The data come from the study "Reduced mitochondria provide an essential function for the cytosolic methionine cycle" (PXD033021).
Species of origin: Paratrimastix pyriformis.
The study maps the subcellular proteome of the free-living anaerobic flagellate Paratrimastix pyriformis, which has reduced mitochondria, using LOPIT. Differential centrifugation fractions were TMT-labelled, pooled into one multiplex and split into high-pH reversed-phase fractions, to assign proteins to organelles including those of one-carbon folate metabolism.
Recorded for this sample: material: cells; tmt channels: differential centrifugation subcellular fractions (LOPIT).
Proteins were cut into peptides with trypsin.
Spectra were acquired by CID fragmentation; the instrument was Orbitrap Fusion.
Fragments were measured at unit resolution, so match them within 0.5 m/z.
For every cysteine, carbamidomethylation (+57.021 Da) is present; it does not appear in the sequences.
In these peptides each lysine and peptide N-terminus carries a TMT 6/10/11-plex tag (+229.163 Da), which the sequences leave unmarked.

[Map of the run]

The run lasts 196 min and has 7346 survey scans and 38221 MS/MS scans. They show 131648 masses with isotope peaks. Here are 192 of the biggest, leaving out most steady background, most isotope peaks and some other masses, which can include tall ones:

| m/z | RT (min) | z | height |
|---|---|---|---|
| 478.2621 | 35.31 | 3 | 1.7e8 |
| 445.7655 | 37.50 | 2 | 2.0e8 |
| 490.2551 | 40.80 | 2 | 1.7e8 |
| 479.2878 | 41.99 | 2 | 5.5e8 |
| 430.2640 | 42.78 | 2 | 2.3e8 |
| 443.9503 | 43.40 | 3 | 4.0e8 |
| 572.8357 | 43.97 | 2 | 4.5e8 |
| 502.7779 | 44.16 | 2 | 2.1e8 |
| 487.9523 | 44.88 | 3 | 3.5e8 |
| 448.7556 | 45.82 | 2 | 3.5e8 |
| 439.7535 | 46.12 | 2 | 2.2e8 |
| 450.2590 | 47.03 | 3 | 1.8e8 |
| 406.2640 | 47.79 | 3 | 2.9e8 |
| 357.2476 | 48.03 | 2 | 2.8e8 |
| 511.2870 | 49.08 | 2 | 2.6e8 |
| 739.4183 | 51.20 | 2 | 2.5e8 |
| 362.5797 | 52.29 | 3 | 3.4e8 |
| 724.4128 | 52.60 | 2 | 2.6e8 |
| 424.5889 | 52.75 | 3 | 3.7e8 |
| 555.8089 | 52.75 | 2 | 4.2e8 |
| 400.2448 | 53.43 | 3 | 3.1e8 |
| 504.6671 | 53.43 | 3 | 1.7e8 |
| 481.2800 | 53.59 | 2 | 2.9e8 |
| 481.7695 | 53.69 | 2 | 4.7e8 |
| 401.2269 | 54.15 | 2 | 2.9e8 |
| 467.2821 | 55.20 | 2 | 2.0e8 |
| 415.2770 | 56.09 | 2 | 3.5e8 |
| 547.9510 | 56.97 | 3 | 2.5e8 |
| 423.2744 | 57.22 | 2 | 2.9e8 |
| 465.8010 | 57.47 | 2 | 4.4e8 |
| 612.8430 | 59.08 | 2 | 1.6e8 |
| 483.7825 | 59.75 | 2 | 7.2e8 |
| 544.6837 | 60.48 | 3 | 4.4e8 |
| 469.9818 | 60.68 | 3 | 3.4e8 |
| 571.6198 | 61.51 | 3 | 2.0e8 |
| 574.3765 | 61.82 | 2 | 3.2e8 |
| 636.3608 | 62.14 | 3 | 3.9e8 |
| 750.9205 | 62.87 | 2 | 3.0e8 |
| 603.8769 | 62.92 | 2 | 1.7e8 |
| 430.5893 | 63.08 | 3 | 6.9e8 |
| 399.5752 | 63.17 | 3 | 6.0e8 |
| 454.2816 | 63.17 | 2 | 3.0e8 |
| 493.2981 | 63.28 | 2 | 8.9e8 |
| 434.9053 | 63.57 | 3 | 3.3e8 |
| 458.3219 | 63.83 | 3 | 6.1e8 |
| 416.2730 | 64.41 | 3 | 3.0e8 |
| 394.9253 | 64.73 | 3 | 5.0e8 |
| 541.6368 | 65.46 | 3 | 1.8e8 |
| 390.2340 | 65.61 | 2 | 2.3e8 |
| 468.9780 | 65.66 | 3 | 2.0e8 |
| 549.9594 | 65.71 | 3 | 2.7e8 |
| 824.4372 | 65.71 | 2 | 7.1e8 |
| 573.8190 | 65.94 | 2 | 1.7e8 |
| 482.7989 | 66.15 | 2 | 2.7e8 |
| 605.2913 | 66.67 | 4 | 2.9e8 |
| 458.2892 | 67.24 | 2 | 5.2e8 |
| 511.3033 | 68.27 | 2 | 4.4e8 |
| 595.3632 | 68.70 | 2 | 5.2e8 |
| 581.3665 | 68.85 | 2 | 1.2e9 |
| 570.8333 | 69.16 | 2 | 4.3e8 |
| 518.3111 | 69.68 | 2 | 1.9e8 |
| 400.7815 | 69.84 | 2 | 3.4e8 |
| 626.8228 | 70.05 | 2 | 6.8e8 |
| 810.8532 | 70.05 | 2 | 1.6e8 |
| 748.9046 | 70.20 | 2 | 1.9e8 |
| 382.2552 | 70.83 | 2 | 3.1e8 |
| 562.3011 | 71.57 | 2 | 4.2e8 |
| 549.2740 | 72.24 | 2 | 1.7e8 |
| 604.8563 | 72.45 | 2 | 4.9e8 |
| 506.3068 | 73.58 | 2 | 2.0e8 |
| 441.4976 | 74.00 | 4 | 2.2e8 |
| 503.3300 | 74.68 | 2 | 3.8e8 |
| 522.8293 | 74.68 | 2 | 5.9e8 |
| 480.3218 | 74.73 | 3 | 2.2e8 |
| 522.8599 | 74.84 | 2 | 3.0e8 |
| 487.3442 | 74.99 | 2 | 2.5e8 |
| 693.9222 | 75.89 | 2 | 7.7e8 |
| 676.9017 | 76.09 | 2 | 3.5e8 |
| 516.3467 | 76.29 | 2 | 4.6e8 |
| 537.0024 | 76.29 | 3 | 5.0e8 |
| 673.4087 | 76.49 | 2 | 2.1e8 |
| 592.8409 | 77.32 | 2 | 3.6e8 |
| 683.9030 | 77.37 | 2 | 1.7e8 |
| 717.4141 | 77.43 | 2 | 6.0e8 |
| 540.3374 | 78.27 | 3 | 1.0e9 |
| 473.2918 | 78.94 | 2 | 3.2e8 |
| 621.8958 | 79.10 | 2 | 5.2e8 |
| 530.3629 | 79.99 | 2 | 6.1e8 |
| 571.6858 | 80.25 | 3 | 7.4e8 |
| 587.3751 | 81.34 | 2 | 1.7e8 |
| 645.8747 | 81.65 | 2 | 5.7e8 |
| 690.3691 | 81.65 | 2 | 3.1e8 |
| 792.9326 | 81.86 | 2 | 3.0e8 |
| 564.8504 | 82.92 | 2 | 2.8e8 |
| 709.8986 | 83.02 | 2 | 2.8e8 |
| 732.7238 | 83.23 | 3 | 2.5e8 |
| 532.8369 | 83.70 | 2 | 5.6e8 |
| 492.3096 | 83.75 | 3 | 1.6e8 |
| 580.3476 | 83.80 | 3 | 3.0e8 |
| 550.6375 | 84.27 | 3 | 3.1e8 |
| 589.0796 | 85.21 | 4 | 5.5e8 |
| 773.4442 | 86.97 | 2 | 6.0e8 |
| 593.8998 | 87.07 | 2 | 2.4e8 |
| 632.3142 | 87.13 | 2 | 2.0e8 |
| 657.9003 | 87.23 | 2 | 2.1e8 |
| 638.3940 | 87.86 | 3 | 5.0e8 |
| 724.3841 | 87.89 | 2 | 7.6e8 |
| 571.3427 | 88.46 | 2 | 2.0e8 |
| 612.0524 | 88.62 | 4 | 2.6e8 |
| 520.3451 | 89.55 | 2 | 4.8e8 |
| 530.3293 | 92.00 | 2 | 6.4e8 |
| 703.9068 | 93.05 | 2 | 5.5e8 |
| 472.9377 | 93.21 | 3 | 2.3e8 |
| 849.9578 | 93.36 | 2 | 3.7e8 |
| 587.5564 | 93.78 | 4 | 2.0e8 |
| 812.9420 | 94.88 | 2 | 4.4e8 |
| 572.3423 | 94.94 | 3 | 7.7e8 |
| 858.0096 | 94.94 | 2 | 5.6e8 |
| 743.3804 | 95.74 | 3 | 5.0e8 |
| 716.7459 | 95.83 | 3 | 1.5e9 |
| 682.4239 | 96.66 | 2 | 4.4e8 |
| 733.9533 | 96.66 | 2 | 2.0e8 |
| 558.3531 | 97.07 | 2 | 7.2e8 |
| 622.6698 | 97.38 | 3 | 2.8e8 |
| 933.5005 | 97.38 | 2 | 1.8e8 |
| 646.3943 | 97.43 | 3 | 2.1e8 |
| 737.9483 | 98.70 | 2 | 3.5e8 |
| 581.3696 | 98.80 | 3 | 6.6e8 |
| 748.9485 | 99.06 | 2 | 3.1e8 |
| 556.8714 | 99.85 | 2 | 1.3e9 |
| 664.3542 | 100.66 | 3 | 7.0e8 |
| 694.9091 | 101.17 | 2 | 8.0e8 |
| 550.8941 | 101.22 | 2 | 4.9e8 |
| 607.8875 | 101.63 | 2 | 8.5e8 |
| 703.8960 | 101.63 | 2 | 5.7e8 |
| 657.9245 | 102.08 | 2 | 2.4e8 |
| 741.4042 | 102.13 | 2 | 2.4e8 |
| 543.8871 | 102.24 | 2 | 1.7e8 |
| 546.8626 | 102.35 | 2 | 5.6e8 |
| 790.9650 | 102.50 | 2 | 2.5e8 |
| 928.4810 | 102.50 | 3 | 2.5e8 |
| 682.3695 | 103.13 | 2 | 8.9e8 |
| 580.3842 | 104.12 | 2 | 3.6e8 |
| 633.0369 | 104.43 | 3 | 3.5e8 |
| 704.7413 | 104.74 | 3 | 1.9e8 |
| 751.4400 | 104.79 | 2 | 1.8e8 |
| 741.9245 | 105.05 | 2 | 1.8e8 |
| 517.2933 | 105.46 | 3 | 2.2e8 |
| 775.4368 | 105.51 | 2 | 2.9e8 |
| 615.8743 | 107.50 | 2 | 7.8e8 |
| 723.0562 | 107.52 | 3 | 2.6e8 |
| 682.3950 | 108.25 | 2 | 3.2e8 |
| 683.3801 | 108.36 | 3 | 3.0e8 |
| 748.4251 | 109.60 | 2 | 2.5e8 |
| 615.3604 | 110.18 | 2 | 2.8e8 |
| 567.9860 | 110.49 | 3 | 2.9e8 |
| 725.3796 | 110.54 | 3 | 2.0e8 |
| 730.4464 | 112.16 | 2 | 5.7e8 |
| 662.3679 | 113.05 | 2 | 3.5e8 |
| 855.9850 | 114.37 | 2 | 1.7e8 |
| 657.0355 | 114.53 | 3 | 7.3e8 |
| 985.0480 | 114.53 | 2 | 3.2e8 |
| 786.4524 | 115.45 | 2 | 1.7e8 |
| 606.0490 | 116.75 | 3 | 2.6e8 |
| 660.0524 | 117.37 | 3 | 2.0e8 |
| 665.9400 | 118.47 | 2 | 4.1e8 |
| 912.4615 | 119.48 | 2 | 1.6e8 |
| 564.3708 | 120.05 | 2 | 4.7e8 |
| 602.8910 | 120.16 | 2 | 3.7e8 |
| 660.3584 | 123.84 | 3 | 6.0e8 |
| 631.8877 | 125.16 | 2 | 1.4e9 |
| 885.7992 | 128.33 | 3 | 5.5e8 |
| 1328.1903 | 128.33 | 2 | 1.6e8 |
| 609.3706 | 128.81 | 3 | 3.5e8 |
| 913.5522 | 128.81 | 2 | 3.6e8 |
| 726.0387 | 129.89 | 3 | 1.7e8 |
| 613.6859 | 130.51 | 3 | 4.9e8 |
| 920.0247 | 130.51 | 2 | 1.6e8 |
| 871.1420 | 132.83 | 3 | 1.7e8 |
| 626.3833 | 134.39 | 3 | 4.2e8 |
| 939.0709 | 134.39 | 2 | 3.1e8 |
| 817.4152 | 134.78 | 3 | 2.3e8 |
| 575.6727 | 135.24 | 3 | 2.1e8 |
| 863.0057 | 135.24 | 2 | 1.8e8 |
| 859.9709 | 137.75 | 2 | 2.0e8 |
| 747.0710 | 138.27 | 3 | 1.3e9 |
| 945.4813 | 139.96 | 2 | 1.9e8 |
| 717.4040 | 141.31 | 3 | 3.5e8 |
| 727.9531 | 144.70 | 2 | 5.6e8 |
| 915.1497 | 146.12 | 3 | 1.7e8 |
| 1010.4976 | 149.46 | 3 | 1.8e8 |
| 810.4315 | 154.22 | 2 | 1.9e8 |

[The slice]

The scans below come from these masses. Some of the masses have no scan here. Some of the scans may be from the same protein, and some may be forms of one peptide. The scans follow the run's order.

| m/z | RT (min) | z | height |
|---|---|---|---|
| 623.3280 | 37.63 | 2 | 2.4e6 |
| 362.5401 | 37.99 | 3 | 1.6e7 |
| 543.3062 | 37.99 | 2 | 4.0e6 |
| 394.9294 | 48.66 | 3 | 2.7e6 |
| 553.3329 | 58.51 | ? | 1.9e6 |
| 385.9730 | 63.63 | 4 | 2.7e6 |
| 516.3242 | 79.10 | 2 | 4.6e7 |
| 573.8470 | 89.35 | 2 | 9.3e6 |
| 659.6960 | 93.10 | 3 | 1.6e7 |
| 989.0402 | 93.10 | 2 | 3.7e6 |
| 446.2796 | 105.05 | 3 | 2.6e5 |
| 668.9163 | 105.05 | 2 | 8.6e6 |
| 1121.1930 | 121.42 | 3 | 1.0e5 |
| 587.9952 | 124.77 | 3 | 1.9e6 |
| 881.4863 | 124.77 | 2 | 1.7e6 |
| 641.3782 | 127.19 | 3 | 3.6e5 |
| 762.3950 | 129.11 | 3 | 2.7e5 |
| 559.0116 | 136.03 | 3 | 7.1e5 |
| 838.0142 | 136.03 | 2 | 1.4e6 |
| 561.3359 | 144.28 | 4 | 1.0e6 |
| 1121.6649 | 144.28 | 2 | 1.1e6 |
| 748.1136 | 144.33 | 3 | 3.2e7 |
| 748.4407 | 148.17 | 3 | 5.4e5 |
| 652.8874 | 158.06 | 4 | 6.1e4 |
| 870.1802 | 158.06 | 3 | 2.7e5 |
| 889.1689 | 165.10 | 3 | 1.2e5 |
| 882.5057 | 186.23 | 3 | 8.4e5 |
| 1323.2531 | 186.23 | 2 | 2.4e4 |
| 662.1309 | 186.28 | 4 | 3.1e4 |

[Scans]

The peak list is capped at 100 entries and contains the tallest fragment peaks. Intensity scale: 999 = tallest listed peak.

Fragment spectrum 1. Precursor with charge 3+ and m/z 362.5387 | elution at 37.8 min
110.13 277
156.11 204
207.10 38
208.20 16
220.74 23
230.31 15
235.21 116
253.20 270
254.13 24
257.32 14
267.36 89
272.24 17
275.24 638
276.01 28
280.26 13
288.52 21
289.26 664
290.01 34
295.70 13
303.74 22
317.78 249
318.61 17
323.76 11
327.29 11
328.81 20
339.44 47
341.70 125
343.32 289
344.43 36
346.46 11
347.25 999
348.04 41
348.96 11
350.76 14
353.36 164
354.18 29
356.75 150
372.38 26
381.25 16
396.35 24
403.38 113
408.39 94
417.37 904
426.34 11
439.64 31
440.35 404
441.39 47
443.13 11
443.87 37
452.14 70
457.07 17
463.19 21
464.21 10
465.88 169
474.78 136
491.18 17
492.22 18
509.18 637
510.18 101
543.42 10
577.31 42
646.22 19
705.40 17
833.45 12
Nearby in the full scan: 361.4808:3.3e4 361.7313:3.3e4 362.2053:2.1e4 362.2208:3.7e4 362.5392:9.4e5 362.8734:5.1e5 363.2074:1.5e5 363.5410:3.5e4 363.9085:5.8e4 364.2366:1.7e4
Interpretation: LPHGAQPH
Assignment confidence: 0.99
From: Narbonolide/10-deoxymethynolide synthase PikA1 (PAPYR_8948, A0ABQ8U9J5)
Peaks accounted for: [(110.13, "H immonium"), (156.11, "y1"), (235.21, "y2-H2O"), (253.20, "y2"), (289.26, "b3^2"), (317.78, "b4^2"), (343.32, "b1"), (353.36, "b5^2"), (356.75, "parent-H2O^3"), (372.38, "y7^2"), (408.39, "b6-H2O^2"), (417.37, "b6^2"), (440.35, "b2"), (441.39, "b2 13C"), (452.14, "y4"), (465.88, "b7^2"), (509.18, "y5"), (510.18, "y5 13C"), (577.31, "b3")]

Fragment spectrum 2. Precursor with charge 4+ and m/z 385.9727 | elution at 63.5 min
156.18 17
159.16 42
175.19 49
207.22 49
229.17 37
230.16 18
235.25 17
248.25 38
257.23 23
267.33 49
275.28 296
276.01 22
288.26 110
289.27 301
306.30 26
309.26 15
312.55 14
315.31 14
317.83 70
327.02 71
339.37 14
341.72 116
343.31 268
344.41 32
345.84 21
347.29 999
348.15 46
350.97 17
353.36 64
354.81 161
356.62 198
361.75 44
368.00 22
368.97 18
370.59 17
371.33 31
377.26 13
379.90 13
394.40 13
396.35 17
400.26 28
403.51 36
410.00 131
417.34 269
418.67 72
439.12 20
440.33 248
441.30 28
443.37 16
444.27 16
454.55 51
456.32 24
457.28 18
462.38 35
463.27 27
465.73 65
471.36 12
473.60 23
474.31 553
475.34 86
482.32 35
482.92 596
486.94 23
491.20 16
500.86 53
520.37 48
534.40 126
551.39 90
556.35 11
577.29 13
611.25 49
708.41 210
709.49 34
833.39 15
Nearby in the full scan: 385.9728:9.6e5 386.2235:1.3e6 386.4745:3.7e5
Against scan 1, the neutral mass is about 455.27 Da heavier. Recurring here: that scan's b1, b2, b3^2, b5^2 and b6^2. Moved by the same mass: scan 1's y2 to 708.41 (y5 here).
Interpretation: LPHGAQPHWLR
Assignment confidence: 0.99
From: Narbonolide/10-deoxymethynolide synthase PikA1 (PAPYR_8948, A0ABQ8U9J5)
Peaks accounted for: [(159.16, "W immonium"), (175.19, "y1"), (288.26, "y2"), (289.27, "b3^2"), (343.31, "b1"), (353.36, "b5^2"), (354.81, "y5^2"), (356.62, "b8^3"), (417.34, "b6^2"), (440.33, "b2"), (441.30, "b2 13C"), (474.31, "y3"), (475.34, "y3 13C"), (482.92, "y8^2"), (534.40, "b8^2"), (551.39, "y9^2"), (708.41, "y5"), (709.49, "y5 13C")]

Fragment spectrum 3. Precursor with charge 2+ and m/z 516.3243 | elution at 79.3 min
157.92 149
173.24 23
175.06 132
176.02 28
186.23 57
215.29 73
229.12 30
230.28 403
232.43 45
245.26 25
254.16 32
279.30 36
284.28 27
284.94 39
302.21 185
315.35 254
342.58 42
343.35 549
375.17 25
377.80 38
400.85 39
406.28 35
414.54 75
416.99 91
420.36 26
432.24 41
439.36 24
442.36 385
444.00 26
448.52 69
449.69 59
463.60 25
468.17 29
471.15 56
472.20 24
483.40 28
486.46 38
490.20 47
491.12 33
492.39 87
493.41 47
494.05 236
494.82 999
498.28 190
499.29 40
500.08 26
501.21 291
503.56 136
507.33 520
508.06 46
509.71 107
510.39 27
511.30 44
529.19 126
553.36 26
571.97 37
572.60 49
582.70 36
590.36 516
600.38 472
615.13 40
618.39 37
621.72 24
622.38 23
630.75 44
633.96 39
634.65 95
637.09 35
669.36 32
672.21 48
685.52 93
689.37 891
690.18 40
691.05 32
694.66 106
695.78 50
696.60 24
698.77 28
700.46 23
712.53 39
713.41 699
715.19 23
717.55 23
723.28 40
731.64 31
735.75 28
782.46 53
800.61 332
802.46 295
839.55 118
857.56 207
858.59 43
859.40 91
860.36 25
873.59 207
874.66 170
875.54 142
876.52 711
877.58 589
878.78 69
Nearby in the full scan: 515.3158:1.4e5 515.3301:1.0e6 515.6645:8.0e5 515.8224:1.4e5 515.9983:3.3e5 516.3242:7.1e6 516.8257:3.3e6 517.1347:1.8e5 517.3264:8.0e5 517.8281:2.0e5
Interpretation: LVSALSGR
Assignment confidence: 0.99
From: Narbonolide/10-deoxymethynolide synthase PikA1 (PAPYR_8948, A0ABQ8U9J5)
Peaks accounted for: [(175.06, "y1"), (302.21, "y3-NH3"), (315.35, "a1"), (343.35, "b1"), (432.24, "y4"), (442.36, "b2"), (501.21, "a3"), (503.56, "y5"), (507.33, "parent-H2O^2"), (511.30, "b3-H2O"), (529.19, "b3"), (590.36, "y6"), (600.38, "b4"), (685.52, "a5"), (689.37, "y7"), (690.18, "y7 13C"), (713.41, "b5"), (782.46, "b6-H2O"), (800.61, "b6"), (839.55, "b7-H2O"), (857.56, "b7"), (858.59, "b7 13C")]

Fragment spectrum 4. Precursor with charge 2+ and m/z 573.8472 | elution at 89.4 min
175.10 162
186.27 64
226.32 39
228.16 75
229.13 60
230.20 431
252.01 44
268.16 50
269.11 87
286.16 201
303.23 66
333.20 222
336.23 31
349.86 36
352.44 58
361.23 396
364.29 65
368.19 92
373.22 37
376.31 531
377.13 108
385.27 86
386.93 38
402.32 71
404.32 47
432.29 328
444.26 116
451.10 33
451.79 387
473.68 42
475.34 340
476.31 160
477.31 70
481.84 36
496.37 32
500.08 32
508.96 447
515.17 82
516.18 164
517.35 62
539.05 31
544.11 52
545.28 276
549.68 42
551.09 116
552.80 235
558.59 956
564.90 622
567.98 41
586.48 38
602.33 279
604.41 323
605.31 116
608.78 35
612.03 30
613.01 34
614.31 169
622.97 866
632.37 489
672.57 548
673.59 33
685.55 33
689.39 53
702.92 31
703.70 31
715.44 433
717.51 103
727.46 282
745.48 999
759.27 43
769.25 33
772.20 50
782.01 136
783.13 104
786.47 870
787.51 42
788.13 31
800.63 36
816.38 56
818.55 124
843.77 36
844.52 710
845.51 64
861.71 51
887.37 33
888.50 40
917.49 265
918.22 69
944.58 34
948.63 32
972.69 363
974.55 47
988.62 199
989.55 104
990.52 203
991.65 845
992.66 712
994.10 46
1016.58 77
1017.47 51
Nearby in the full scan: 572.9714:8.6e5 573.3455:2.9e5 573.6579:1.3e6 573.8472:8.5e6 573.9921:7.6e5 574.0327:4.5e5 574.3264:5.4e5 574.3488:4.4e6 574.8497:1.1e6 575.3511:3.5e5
Interpretation: MALSIVQR
Assignment confidence: 0.99
From: Narbonolide/10-deoxymethynolide synthase PikA1 (PAPYR_8948, A0ABQ8U9J5)
Peaks accounted for: [(175.10, "y1"), (286.16, "y2-NH3"), (303.23, "y2"), (333.20, "a1"), (361.23, "b1"), (385.27, "y3-NH3"), (402.32, "y3"), (404.32, "a2"), (432.29, "b2"), (545.28, "b3"), (564.90, "parent-H2O^2"), (602.33, "y5"), (614.31, "b4-H2O"), (632.37, "b4"), (715.44, "y6"), (727.46, "b5-H2O"), (745.48, "b5"), (786.47, "y7"), (787.51, "y7 13C"), (844.52, "b6"), (845.51, "b6 13C"), (944.58, "a7"), (972.69, "b7")]

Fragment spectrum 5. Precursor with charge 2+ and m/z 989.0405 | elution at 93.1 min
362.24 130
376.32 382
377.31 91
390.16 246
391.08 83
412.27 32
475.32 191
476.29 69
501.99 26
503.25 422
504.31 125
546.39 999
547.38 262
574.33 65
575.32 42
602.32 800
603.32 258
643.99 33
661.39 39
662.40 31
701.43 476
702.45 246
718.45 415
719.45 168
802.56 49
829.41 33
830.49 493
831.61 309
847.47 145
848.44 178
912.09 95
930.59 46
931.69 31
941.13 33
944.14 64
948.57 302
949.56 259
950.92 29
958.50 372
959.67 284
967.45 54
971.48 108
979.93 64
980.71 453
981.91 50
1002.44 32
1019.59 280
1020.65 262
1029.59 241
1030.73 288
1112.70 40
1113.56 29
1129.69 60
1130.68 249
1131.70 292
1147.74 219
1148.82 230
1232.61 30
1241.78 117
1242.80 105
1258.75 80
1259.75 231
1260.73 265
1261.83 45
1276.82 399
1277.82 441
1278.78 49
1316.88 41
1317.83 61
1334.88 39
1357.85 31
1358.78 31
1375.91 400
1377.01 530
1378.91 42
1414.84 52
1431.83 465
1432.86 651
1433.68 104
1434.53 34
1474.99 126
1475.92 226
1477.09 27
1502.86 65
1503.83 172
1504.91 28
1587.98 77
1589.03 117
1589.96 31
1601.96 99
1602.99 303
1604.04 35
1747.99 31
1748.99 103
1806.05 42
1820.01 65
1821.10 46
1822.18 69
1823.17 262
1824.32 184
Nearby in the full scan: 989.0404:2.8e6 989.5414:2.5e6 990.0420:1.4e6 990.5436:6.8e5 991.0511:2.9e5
Interpretation: CLVVEQATEGDAVK
Assignment confidence: 0.99
From: Narbonolide/10-deoxymethynolide synthase PikA1 (PAPYR_8948, A0ABQ8U9J5)
Peaks accounted for: [(362.24, "a1"), (376.32, "y1"), (377.31, "y1 13C"), (390.16, "b1"), (391.08, "b1 13C"), (475.32, "y2 or a2"), (503.25, "b2"), (504.31, "b2 13C"), (546.39, "y3"), (547.38, "y3 13C"), (602.32, "b3"), (603.32, "b3 13C"), (661.39, "y4"), (701.43, "b4"), (702.45, "b4 13C"), (718.45, "y5"), (719.45, "y5 13C"), (802.56, "a5"), (829.41, "y6-H2O"), (830.49, "b5"), (831.61, "b5 13C"), (847.47, "y6"), (948.57, "y7"), (958.50, "b6"), (959.67, "b6 13C"), (1019.59, "y8"), (1029.59, "b7"), (1112.70, "b8-H2O"), (1129.69, "y9-H2O"), (1130.68, "b8"), (1147.74, "y9"), (1258.75, "y10-H2O"), (1259.75, "b9"), (1276.82, "y10"), (1357.85, "y11-H2O"), (1358.78, "y11-NH3"), (1375.91, "y11"), (1414.84, "b11-NH3"), (1431.83, "b11"), (1474.99, "y12"), (1502.86, "b12"), (1587.98, "y13"), (1601.96, "b13")]

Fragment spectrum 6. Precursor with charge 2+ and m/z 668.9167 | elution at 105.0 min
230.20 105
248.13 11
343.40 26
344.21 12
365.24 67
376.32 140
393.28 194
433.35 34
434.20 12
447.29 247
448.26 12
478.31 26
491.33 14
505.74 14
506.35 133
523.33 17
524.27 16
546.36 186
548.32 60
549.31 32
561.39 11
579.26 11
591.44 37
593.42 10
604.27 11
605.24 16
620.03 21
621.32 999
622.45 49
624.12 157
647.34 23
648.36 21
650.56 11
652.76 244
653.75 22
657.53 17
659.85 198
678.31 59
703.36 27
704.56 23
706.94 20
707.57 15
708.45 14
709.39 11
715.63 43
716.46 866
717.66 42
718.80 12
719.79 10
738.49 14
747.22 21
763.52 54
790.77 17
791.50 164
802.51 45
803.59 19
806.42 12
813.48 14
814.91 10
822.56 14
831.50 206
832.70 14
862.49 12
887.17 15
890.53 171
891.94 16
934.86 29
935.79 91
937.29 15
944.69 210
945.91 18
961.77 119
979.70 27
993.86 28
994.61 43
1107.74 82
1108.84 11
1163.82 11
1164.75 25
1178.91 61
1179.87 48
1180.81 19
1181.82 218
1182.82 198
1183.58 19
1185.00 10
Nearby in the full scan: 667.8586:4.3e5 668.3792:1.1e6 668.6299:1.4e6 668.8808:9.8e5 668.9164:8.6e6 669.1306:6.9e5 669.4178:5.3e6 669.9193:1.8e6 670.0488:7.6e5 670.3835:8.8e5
Interpretation: YLN(+0.98)GLVAK
Assignment confidence: 0.99
From: Narbonolide/10-deoxymethynolide synthase PikA1 (PAPYR_8948, A0ABQ8U9J5)
Peaks accounted for: [(365.24, "a1"), (376.32, "y1"), (393.28, "b1"), (447.29, "y2"), (448.26, "y2 13C"), (478.31, "a2"), (506.35, "b2"), (546.36, "y3"), (621.32, "b3"), (622.45, "b3 13C"), (659.85, "parent-H2O^2"), (678.31, "b4"), (716.46, "y5"), (763.52, "a5"), (791.50, "b5"), (831.50, "y6"), (890.53, "b6"), (944.69, "y7"), (961.77, "b7")]

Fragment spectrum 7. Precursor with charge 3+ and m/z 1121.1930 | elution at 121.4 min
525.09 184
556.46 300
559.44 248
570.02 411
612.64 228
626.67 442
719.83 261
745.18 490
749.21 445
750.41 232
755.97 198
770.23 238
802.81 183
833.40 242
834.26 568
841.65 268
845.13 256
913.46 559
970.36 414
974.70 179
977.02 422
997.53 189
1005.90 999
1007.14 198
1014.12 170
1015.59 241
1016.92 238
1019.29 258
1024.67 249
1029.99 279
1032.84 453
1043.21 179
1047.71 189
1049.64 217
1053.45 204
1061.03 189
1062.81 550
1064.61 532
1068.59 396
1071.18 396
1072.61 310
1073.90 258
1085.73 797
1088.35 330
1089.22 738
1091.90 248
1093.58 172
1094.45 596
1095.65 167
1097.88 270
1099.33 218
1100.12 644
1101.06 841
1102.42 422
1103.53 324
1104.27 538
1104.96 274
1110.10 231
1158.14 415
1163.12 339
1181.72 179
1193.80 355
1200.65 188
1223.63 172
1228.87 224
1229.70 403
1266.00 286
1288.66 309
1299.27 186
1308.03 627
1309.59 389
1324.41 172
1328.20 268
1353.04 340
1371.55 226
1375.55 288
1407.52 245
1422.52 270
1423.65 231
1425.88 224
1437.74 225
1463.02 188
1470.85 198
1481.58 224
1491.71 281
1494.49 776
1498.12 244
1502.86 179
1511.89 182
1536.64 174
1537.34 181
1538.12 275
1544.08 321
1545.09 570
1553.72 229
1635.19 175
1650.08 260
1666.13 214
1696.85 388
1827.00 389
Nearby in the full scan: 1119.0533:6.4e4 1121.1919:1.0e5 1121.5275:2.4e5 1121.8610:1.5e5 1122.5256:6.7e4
Interpretation: ECPEPCHIEGVQCLANDFAAM(+15.99)QALVTR
Assignment confidence: 0.99
From: Narbonolide/10-deoxymethynolide synthase PikA1 (PAPYR_8948, A0ABQ8U9J5)
Peaks accounted for: [(559.44, "y5"), (626.67, "b8^2"), (719.83, "b10^2"), (745.18, "b4"), (833.40, "b12^2"), (834.26, "y7"), (970.36, "b14^2"), (1005.90, "b15^2"), (1053.45, "b16-H2O^2"), (1062.81, "b16^2"), (1193.80, "b18^2"), (1228.87, "b19^2"), (1309.59, "y23^2"), (1422.52, "y25^2"), (1437.74, "b23^2"), (1494.49, "b24^2"), (1536.64, "y14"), (1544.08, "b25^2"), (1696.85, "y15")]

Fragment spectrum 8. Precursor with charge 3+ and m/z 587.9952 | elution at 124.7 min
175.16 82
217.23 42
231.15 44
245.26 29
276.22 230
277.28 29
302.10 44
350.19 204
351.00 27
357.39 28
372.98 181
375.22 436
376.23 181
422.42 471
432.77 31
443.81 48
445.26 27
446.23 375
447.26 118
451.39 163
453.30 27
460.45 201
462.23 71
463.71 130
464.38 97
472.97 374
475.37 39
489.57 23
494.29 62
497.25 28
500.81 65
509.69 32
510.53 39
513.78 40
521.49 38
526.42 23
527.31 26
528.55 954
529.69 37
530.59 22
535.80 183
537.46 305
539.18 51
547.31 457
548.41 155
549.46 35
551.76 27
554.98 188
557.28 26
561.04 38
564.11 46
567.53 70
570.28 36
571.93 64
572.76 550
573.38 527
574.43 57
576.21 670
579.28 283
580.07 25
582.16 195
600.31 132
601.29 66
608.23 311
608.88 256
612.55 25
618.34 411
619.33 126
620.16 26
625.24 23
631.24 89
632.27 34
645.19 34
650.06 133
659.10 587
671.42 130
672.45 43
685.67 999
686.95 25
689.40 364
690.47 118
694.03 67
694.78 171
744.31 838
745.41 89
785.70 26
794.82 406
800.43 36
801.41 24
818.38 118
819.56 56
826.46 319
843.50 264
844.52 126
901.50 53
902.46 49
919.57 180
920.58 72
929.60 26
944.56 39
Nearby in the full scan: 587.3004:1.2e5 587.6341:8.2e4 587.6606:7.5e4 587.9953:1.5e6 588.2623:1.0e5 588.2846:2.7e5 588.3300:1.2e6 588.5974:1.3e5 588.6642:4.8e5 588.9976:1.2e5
Interpretation: SAGWLVTEAATAVTR
Assignment confidence: 0.99
From: Narbonolide/10-deoxymethynolide synthase PikA1 (PAPYR_8948, A0ABQ8U9J5)
Peaks accounted for: [(175.16, "y1"), (276.22, "y2"), (375.22, "y3"), (445.26, "b3"), (446.23, "y4"), (447.26, "y4 13C"), (451.39, "y9-H2O^2"), (460.45, "y9^2"), (463.71, "b7-H2O^2"), (472.97, "b7^2"), (528.55, "b8-H2O^2"), (537.46, "b8^2"), (547.31, "y5"), (548.41, "y5 13C"), (572.76, "b9^2"), (582.16, "parent-H2O^3"), (600.31, "y6-H2O"), (608.23, "b10^2"), (618.34, "y6"), (619.33, "y6 13C"), (631.24, "b4"), (632.27, "b4 13C"), (650.06, "b11-H2O^2"), (659.10, "b11^2 or y12^2"), (671.42, "y7-H2O"), (672.45, "y7-H2O 13C"), (689.40, "y7"), (690.47, "y7 13C"), (694.78, "b12^2"), (744.31, "b13^2 or b5"), (794.82, "b14^2"), (818.38, "y8"), (819.56, "y8 13C"), (843.50, "b6"), (844.52, "b6 13C"), (919.57, "y9"), (920.58, "y9 13C"), (944.56, "b7")]

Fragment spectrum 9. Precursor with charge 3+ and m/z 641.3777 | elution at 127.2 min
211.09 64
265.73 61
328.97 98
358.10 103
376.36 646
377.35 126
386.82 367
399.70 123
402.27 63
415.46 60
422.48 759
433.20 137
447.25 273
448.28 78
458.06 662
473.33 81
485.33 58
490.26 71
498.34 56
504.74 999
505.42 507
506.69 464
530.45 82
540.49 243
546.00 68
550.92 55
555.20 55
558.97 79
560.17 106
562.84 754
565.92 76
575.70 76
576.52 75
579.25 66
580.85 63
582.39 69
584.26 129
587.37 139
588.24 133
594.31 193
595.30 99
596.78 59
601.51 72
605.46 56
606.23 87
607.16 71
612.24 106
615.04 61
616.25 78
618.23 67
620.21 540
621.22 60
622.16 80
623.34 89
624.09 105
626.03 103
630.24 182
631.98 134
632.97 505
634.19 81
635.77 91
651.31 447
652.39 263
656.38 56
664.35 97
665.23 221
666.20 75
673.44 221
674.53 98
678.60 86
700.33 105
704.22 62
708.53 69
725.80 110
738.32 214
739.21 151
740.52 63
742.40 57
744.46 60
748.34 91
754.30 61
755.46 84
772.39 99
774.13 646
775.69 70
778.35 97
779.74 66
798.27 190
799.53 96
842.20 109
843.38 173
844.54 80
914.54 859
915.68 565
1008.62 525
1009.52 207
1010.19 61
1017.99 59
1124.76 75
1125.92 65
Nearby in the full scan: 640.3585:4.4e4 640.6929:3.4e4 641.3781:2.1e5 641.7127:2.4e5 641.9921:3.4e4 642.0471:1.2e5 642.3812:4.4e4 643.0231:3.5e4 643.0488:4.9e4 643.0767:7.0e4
Interpretation: SVSGLVAAPLFGM(+15.99)AK
Assignment confidence: 0.99
From: Narbonolide/10-deoxymethynolide synthase PikA1 (PAPYR_8948, A0ABQ8U9J5)
Peaks accounted for: [(376.36, "y1"), (377.35, "y1 13C"), (386.82, "b6^2"), (399.70, "y5^2"), (422.48, "b7^2"), (447.25, "y2"), (448.28, "y2 13C"), (458.06, "b8^2"), (485.33, "b3-H2O"), (504.74, "y7^2"), (506.69, "b9^2"), (540.49, "y8^2"), (560.17, "b4"), (562.84, "b10^2"), (594.31, "y3"), (595.30, "y3 13C"), (651.31, "y4"), (673.44, "b5"), (674.53, "b5 13C"), (738.32, "b13^2"), (744.46, "a6"), (772.39, "b6"), (774.13, "b14^2"), (798.27, "y5"), (914.54, "b8"), (915.68, "b8 13C"), (1008.62, "y7"), (1009.52, "y7 13C"), (1124.76, "b10"), (1125.92, "b10 13C")]

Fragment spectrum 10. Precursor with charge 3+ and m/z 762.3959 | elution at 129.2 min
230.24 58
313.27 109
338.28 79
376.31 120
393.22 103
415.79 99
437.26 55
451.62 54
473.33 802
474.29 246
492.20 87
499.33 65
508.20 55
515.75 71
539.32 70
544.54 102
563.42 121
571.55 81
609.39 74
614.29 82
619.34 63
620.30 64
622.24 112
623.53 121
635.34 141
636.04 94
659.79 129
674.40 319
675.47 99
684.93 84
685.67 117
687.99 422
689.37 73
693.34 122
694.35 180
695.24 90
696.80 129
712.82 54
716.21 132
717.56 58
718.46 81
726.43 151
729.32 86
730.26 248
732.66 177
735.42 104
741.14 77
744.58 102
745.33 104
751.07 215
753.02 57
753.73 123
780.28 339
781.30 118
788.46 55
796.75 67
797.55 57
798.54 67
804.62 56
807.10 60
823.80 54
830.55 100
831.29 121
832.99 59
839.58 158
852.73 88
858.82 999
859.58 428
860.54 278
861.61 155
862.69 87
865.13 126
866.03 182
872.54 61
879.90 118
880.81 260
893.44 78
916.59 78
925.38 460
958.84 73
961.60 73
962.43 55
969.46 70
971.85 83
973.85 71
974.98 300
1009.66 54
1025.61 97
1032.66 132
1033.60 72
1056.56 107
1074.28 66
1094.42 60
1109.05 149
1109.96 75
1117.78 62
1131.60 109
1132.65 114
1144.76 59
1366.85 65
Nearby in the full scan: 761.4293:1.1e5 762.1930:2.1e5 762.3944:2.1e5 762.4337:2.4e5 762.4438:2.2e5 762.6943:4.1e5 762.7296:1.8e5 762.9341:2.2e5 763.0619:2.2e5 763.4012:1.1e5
Interpretation: ALLFPEDETM(+15.99)LSANAVYR
Assignment confidence: 0.90
From: Narbonolide/10-deoxymethynolide synthase PikA1 (PAPYR_8948, A0ABQ8U9J5)
Peaks accounted for: [(338.28, "y2"), (437.26, "y3"), (499.33, "a3"), (508.20, "y4"), (571.55, "y10^2"), (614.29, "b9-H2O^2"), (622.24, "y5"), (623.53, "b9^2"), (636.04, "y11^2"), (674.40, "b4"), (675.47, "b4 13C"), (687.99, "b10-H2O^2"), (693.34, "y6 or y12^2"), (696.80, "b10^2"), (744.58, "b11-H2O^2"), (753.73, "b11^2"), (780.28, "y7"), (781.30, "y7 13C"), (879.90, "y15^2"), (893.44, "y8"), (925.38, "b15^2"), (974.98, "b16^2"), (1144.76, "b8")]

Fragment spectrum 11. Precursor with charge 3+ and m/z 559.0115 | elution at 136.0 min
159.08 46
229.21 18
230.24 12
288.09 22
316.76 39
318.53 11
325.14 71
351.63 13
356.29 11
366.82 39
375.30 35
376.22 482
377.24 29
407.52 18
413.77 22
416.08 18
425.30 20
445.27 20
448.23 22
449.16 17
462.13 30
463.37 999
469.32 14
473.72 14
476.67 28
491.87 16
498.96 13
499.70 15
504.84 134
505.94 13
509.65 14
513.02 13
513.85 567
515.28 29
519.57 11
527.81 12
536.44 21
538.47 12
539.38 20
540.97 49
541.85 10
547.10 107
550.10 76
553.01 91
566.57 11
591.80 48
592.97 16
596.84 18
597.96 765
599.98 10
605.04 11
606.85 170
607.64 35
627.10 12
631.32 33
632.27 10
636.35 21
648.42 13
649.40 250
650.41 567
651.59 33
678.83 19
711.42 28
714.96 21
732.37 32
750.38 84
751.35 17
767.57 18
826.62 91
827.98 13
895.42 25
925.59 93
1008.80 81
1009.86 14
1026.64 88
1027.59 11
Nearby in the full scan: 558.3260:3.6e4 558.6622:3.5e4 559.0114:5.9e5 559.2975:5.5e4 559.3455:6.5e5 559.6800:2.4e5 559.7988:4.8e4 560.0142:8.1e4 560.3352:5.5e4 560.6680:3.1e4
Interpretation: VIGVIDVTWSK
Assignment confidence: 0.99
From: Narbonolide/10-deoxymethynolide synthase PikA1 (PAPYR_8948, A0ABQ8U9J5)
Peaks accounted for: [(159.08, "W immonium"), (325.14, "y3^2"), (376.22, "y1"), (377.24, "y1 13C"), (413.77, "b6^2"), (463.37, "y2 or b7^2"), (504.84, "b8-H2O^2"), (513.85, "b8^2"), (553.01, "parent-H2O^3"), (597.96, "b9-H2O^2"), (606.85, "b9^2"), (631.32, "y3-H2O"), (632.27, "y3-H2O 13C"), (649.40, "y3"), (650.41, "b10^2"), (711.42, "b5"), (732.37, "y4-H2O"), (750.38, "y4"), (751.35, "y4 13C"), (826.62, "b6"), (925.59, "b7"), (1026.64, "b8"), (1027.59, "b8 13C")]

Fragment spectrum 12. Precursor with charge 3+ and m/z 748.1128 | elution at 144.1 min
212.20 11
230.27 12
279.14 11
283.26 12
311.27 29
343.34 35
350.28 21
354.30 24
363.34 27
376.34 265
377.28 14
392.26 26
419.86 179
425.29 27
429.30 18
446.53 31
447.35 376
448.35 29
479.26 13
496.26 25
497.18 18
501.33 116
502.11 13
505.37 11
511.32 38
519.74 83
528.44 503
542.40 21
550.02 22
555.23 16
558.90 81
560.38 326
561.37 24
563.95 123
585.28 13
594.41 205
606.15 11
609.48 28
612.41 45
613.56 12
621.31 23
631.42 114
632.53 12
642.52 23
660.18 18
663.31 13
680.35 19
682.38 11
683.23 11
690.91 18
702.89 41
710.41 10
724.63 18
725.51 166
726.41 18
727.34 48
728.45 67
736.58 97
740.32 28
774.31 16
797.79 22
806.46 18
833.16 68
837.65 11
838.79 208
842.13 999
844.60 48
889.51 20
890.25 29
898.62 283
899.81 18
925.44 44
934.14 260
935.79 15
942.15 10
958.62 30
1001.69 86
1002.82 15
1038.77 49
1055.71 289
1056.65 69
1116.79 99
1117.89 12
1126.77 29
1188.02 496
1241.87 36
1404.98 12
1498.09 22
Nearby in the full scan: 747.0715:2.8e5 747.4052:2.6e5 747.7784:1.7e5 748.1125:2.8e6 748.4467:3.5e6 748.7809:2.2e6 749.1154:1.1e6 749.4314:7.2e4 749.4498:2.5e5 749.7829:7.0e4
Interpretation: LPATLLYDAPNVNALAK
Assignment confidence: 0.99
From: Narbonolide/10-deoxymethynolide synthase PikA1 (PAPYR_8948, A0ABQ8U9J5)
Peaks accounted for: [(343.34, "b1"), (376.34, "y1"), (377.28, "y1 13C"), (419.86, "b6^2"), (447.35, "y2"), (448.35, "y2 13C"), (501.33, "b7^2"), (511.32, "b3"), (528.44, "y8^2"), (542.40, "y3-H2O"), (550.02, "b8-H2O^2"), (558.90, "b8^2"), (560.38, "y3"), (561.37, "y3 13C"), (563.95, "y9^2"), (594.41, "b9^2 or b4-H2O"), (612.41, "b4"), (621.31, "y10^2"), (631.42, "y4"), (632.53, "y4 13C"), (702.89, "y11^2"), (725.51, "b5"), (726.41, "b5 13C"), (728.45, "y5-NH3"), (833.16, "b14-H2O^2"), (838.79, "b6"), (842.13, "b14^2"), (844.60, "y6"), (898.62, "b15^2"), (934.14, "b16^2"), (958.62, "y7"), (1001.69, "b7"), (1002.82, "b7 13C"), (1038.77, "y8-NH3"), (1055.71, "y8"), (1056.65, "y8 13C"), (1116.79, "b8"), (1117.89, "b8 13C"), (1126.77, "y9"), (1188.02, "b9"), (1241.87, "y10"), (1498.09, "b12")]

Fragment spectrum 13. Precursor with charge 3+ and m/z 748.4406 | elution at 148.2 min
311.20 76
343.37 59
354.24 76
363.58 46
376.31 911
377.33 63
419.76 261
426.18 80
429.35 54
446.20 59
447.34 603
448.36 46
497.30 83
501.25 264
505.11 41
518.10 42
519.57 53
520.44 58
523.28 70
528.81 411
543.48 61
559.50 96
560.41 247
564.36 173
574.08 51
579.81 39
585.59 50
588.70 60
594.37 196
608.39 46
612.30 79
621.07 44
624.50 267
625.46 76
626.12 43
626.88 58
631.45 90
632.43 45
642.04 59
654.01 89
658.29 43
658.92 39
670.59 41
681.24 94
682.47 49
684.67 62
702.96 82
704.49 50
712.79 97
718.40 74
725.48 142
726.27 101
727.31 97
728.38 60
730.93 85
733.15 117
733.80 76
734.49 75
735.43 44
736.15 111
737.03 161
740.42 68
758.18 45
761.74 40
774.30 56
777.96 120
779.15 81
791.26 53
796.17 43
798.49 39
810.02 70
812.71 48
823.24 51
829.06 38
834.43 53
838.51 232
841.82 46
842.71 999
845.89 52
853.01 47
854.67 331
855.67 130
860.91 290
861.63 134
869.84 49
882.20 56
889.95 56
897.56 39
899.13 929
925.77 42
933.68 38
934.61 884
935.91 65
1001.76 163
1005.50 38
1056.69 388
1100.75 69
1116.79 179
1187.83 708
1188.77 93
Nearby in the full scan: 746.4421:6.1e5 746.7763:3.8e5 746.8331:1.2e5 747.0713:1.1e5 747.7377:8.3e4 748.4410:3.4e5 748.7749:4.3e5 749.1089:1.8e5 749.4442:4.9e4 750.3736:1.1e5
Relative to scan 12, the neutral mass is about 0.98 Da heavier. The peaks in common include scan 12's b9, b16^2, y1, y2, y3, y4, y8^2 and y9^2.
Interpretation: LPATLLYDAPN(+0.98)VNALAK
Assignment confidence: 0.55
Alternatives: LPATLLYDAPNVN(+0.98)ALAK (prob. 0.40)
The fragments leave the site open.
From: Narbonolide/10-deoxymethynolide synthase PikA1 (PAPYR_8948, A0ABQ8U9J5)
Fragments explained for the first candidate: [(343.37, "b1"), (376.31, "y1"), (377.33, "y1 13C"), (429.35, "y2-H2O"), (447.34, "y2"), (448.36, "y2 13C"), (528.81, "y8^2"), (560.41, "y3"), (564.36, "y9^2"), (594.37, "b4-H2O or b9^2"), (631.45, "y4"), (632.43, "y4 13C"), (725.48, "b5"), (838.51, "b6"), (842.71, "b14^2"), (899.13, "b15^2"), (934.61, "b16^2"), (1001.76, "b7"), (1056.69, "y8"), (1116.79, "b8"), (1187.83, "b9"), (1188.77, "b9 13C")]

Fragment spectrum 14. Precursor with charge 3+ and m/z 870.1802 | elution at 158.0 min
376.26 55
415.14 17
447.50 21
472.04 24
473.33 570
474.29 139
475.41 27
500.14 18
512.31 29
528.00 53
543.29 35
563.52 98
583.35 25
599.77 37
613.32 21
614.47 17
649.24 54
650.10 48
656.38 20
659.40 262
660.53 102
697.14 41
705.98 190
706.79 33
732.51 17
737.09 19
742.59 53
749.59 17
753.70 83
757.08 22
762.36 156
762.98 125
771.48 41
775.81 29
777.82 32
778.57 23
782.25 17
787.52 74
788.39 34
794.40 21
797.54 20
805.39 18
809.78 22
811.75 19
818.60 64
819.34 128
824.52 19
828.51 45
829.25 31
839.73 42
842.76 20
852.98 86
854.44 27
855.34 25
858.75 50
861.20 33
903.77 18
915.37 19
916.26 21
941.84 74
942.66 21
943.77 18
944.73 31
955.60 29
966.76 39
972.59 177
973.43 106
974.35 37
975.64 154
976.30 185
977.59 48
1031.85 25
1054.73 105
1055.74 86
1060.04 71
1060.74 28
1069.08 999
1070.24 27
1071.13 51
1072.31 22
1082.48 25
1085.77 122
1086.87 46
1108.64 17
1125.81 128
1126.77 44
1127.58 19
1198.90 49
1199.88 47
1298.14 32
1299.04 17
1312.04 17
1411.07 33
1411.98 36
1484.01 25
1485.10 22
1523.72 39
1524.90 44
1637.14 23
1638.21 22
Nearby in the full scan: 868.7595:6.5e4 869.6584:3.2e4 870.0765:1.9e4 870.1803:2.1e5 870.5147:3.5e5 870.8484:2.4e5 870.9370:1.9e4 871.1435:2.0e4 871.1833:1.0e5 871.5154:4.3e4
Interpretation: GVINSAGLLADGLLLGQQWPK
Assignment confidence: 0.99
From: Narbonolide/10-deoxymethynolide synthase PikA1 (PAPYR_8948, A0ABQ8U9J5)
Peaks accounted for: [(376.26, "y1"), (473.33, "y2"), (474.29, "y2 13C"), (563.52, "b10^2"), (613.32, "b4"), (659.40, "y3"), (660.53, "y3 13C"), (705.98, "b13^2"), (742.59, "y11^2"), (753.70, "b14-H2O^2"), (762.36, "b14^2"), (771.48, "b6"), (787.52, "y4"), (788.39, "y4 13C"), (819.34, "b15^2"), (828.51, "b7"), (972.59, "y6"), (973.43, "y6 13C"), (975.64, "b18^2"), (1054.73, "b9"), (1069.08, "b19^2"), (1085.77, "y7"), (1086.87, "y7 13C"), (1125.81, "b10"), (1126.77, "b10 13C"), (1198.90, "y8"), (1484.01, "y11"), (1485.10, "y11 13C"), (1637.14, "b15"), (1638.21, "b15 13C")]

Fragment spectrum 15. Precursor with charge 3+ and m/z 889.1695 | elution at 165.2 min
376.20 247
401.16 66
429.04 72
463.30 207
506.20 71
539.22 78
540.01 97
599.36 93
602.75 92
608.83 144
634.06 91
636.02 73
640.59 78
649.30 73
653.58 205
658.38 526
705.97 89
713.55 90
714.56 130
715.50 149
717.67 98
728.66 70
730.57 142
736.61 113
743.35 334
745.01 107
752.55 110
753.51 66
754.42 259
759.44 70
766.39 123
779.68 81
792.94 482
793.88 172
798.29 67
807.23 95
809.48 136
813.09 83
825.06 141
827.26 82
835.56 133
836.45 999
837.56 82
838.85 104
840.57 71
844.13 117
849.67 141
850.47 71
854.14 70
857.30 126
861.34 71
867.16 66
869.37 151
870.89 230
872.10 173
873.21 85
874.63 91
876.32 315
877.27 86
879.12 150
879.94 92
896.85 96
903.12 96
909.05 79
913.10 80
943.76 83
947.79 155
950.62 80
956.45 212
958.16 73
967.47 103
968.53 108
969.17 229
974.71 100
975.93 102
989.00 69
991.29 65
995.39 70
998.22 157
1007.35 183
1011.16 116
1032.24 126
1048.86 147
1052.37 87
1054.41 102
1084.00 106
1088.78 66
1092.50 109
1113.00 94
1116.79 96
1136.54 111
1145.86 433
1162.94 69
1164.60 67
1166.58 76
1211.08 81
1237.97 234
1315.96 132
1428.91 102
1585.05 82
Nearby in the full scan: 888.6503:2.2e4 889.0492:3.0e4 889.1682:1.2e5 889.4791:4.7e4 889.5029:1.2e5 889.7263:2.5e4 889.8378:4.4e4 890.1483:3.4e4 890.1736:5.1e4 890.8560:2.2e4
Interpretation: LSLADAM(+15.99)TPAVIGVIDVTW(+3.99)SK
Assignment confidence: 0.90
From: Narbonolide/10-deoxymethynolide synthase PikA1 (PAPYR_8948, A0ABQ8U9J5)
Peaks accounted for: [(653.58, "y3"), (658.38, "b11^2"), (736.61, "y4-H2O"), (743.35, "b13^2"), (792.94, "b14^2"), (849.67, "b15^2"), (947.79, "b7"), (950.62, "y6-H2O"), (968.53, "y6"), (969.17, "y16^2"), (1007.35, "b18^2"), (1048.86, "b8"), (1145.86, "b9 or b20^2"), (1237.97, "y9"), (1315.96, "b11"), (1428.91, "b12"), (1585.05, "b14")]

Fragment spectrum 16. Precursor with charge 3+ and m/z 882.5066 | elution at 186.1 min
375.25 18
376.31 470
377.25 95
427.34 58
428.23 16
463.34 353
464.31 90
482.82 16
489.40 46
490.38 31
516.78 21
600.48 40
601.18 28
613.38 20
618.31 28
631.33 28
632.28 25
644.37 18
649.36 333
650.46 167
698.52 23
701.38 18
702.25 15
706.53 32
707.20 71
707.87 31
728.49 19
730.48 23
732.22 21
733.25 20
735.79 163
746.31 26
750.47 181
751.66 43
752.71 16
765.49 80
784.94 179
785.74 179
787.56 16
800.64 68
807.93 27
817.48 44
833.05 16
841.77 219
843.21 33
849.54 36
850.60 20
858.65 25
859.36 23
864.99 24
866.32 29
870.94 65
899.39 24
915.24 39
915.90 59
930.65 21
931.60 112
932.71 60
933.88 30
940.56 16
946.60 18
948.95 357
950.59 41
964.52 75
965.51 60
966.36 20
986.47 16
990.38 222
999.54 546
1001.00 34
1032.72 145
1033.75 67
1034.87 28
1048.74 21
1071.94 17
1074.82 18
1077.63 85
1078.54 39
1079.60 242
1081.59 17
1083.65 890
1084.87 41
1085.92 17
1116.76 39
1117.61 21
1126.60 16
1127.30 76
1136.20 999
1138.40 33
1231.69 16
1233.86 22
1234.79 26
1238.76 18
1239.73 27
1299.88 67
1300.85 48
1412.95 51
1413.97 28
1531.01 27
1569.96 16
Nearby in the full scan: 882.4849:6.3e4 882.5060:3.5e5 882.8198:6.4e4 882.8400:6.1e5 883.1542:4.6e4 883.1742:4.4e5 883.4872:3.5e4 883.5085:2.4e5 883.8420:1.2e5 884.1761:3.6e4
Compared with scan 11, the neutral mass is about 970.49 Da heavier. Shared peaks include that scan's y1, y3 and y4. Shifted by that mass, divided by the ion's charge: that scan's b8^2 to 999.54 (b18^2 here).
Interpretation: LSLADAMTPAVIGVIDVTWSK
Assignment confidence: 0.99
From: Narbonolide/10-deoxymethynolide synthase PikA1 (PAPYR_8948, A0ABQ8U9J5)
Peaks accounted for: [(376.31, "y1"), (377.25, "y1 13C"), (463.34, "y2"), (464.31, "y2 13C"), (649.36, "y3"), (735.79, "b13^2"), (750.47, "y4"), (751.66, "y4 13C"), (784.94, "b14^2"), (800.64, "b6"), (841.77, "b15^2"), (849.54, "y5"), (850.60, "y5 13C"), (931.60, "b7"), (932.71, "b7 13C"), (948.95, "b17^2"), (964.52, "y6"), (990.38, "b18-H2O^2"), (999.54, "b18^2"), (1032.72, "b8"), (1033.75, "b8 13C"), (1077.63, "y7"), (1078.54, "y7 13C"), (1233.86, "y9"), (1299.88, "b11"), (1300.85, "b11 13C"), (1412.95, "b12"), (1413.97, "b12 13C")]

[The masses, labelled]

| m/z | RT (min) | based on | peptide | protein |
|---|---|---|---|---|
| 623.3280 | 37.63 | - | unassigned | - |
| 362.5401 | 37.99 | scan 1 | LPHGAQPH | Narbonolide/10-deoxymethynolide synthase PikA1 (A0ABQ8U9J5) |
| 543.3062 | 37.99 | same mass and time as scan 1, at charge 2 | LPHGAQPH | Narbonolide/10-deoxymethynolide synthase PikA1 (A0ABQ8U9J5) |
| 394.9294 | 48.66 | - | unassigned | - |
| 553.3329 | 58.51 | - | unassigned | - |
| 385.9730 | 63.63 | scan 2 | LPHGAQPHWLR | Narbonolide/10-deoxymethynolide synthase PikA1 (A0ABQ8U9J5) |
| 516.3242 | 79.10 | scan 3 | LVSALSGR | Narbonolide/10-deoxymethynolide synthase PikA1 (A0ABQ8U9J5) |
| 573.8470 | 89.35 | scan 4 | MALSIVQR | Narbonolide/10-deoxymethynolide synthase PikA1 (A0ABQ8U9J5) |
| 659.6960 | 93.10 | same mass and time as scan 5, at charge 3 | CLVVEQATEGDAVK | Narbonolide/10-deoxymethynolide synthase PikA1 (A0ABQ8U9J5) |
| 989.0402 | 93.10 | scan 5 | CLVVEQATEGDAVK | Narbonolide/10-deoxymethynolide synthase PikA1 (A0ABQ8U9J5) |
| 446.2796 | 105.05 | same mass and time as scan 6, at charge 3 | YLN(+0.98)GLVAK | Narbonolide/10-deoxymethynolide synthase PikA1 (A0ABQ8U9J5) |
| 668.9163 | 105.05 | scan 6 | YLN(+0.98)GLVAK | Narbonolide/10-deoxymethynolide synthase PikA1 (A0ABQ8U9J5) |
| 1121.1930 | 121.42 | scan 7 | ECPEPCHIEGVQCLANDFAAM(+15.99)QALVTR | Narbonolide/10-deoxymethynolide synthase PikA1 (A0ABQ8U9J5) |
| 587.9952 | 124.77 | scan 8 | SAGWLVTEAATAVTR | Narbonolide/10-deoxymethynolide synthase PikA1 (A0ABQ8U9J5) |
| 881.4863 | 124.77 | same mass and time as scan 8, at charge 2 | SAGWLVTEAATAVTR | Narbonolide/10-deoxymethynolide synthase PikA1 (A0ABQ8U9J5) |
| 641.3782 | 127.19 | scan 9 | SVSGLVAAPLFGM(+15.99)AK | Narbonolide/10-deoxymethynolide synthase PikA1 (A0ABQ8U9J5) |
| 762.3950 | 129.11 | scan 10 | ALLFPEDETM(+15.99)LSANAVYR | Narbonolide/10-deoxymethynolide synthase PikA1 (A0ABQ8U9J5) |
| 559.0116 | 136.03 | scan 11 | VIGVIDVTWSK | Narbonolide/10-deoxymethynolide synthase PikA1 (A0ABQ8U9J5) |
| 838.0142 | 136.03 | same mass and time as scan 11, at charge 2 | VIGVIDVTWSK | Narbonolide/10-deoxymethynolide synthase PikA1 (A0ABQ8U9J5) |
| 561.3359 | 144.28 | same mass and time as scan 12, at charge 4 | LPATLLYDAPNVNALAK | Narbonolide/10-deoxymethynolide synthase PikA1 (A0ABQ8U9J5) |
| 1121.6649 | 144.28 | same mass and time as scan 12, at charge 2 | LPATLLYDAPNVNALAK | Narbonolide/10-deoxymethynolide synthase PikA1 (A0ABQ8U9J5) |
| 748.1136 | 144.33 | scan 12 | LPATLLYDAPNVNALAK | Narbonolide/10-deoxymethynolide synthase PikA1 (A0ABQ8U9J5) |
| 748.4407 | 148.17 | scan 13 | LPATLLYDAPN(+0.98)VNALAK (site uncertain) | Narbonolide/10-deoxymethynolide synthase PikA1 (A0ABQ8U9J5) |
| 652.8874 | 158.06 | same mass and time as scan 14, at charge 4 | GVINSAGLLADGLLLGQQWPK | Narbonolide/10-deoxymethynolide synthase PikA1 (A0ABQ8U9J5) |
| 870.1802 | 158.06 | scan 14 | GVINSAGLLADGLLLGQQWPK | Narbonolide/10-deoxymethynolide synthase PikA1 (A0ABQ8U9J5) |
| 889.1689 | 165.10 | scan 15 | LSLADAM(+15.99)TPAVIGVIDVTW(+3.99)SK | Narbonolide/10-deoxymethynolide synthase PikA1 (A0ABQ8U9J5) |
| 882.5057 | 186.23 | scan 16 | LSLADAMTPAVIGVIDVTWSK | Narbonolide/10-deoxymethynolide synthase PikA1 (A0ABQ8U9J5) |
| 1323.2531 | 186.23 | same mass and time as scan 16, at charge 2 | LSLADAMTPAVIGVIDVTWSK | Narbonolide/10-deoxymethynolide synthase PikA1 (A0ABQ8U9J5) |
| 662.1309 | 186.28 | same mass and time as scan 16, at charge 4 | LSLADAMTPAVIGVIDVTWSK | Narbonolide/10-deoxymethynolide synthase PikA1 (A0ABQ8U9J5) |

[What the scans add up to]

- Scans 1, 2, 3, 4, 5, 6, 7, 8, 9, 10, 11, 12, 13, 14, 15 and 16: 14 peptides of Narbonolide/10-deoxymethynolide synthase PikA1 (PAPYR_8948, A0ABQ8U9J5). These scans cover residues 4166-4176, 4195-4209, 4252-4269, 4276-4291, 4526-4533, 4536-4549, 4646-4660, 4795-4821, 4828-4848, 4960-4980 and 5108-5124 of its 17079 residues.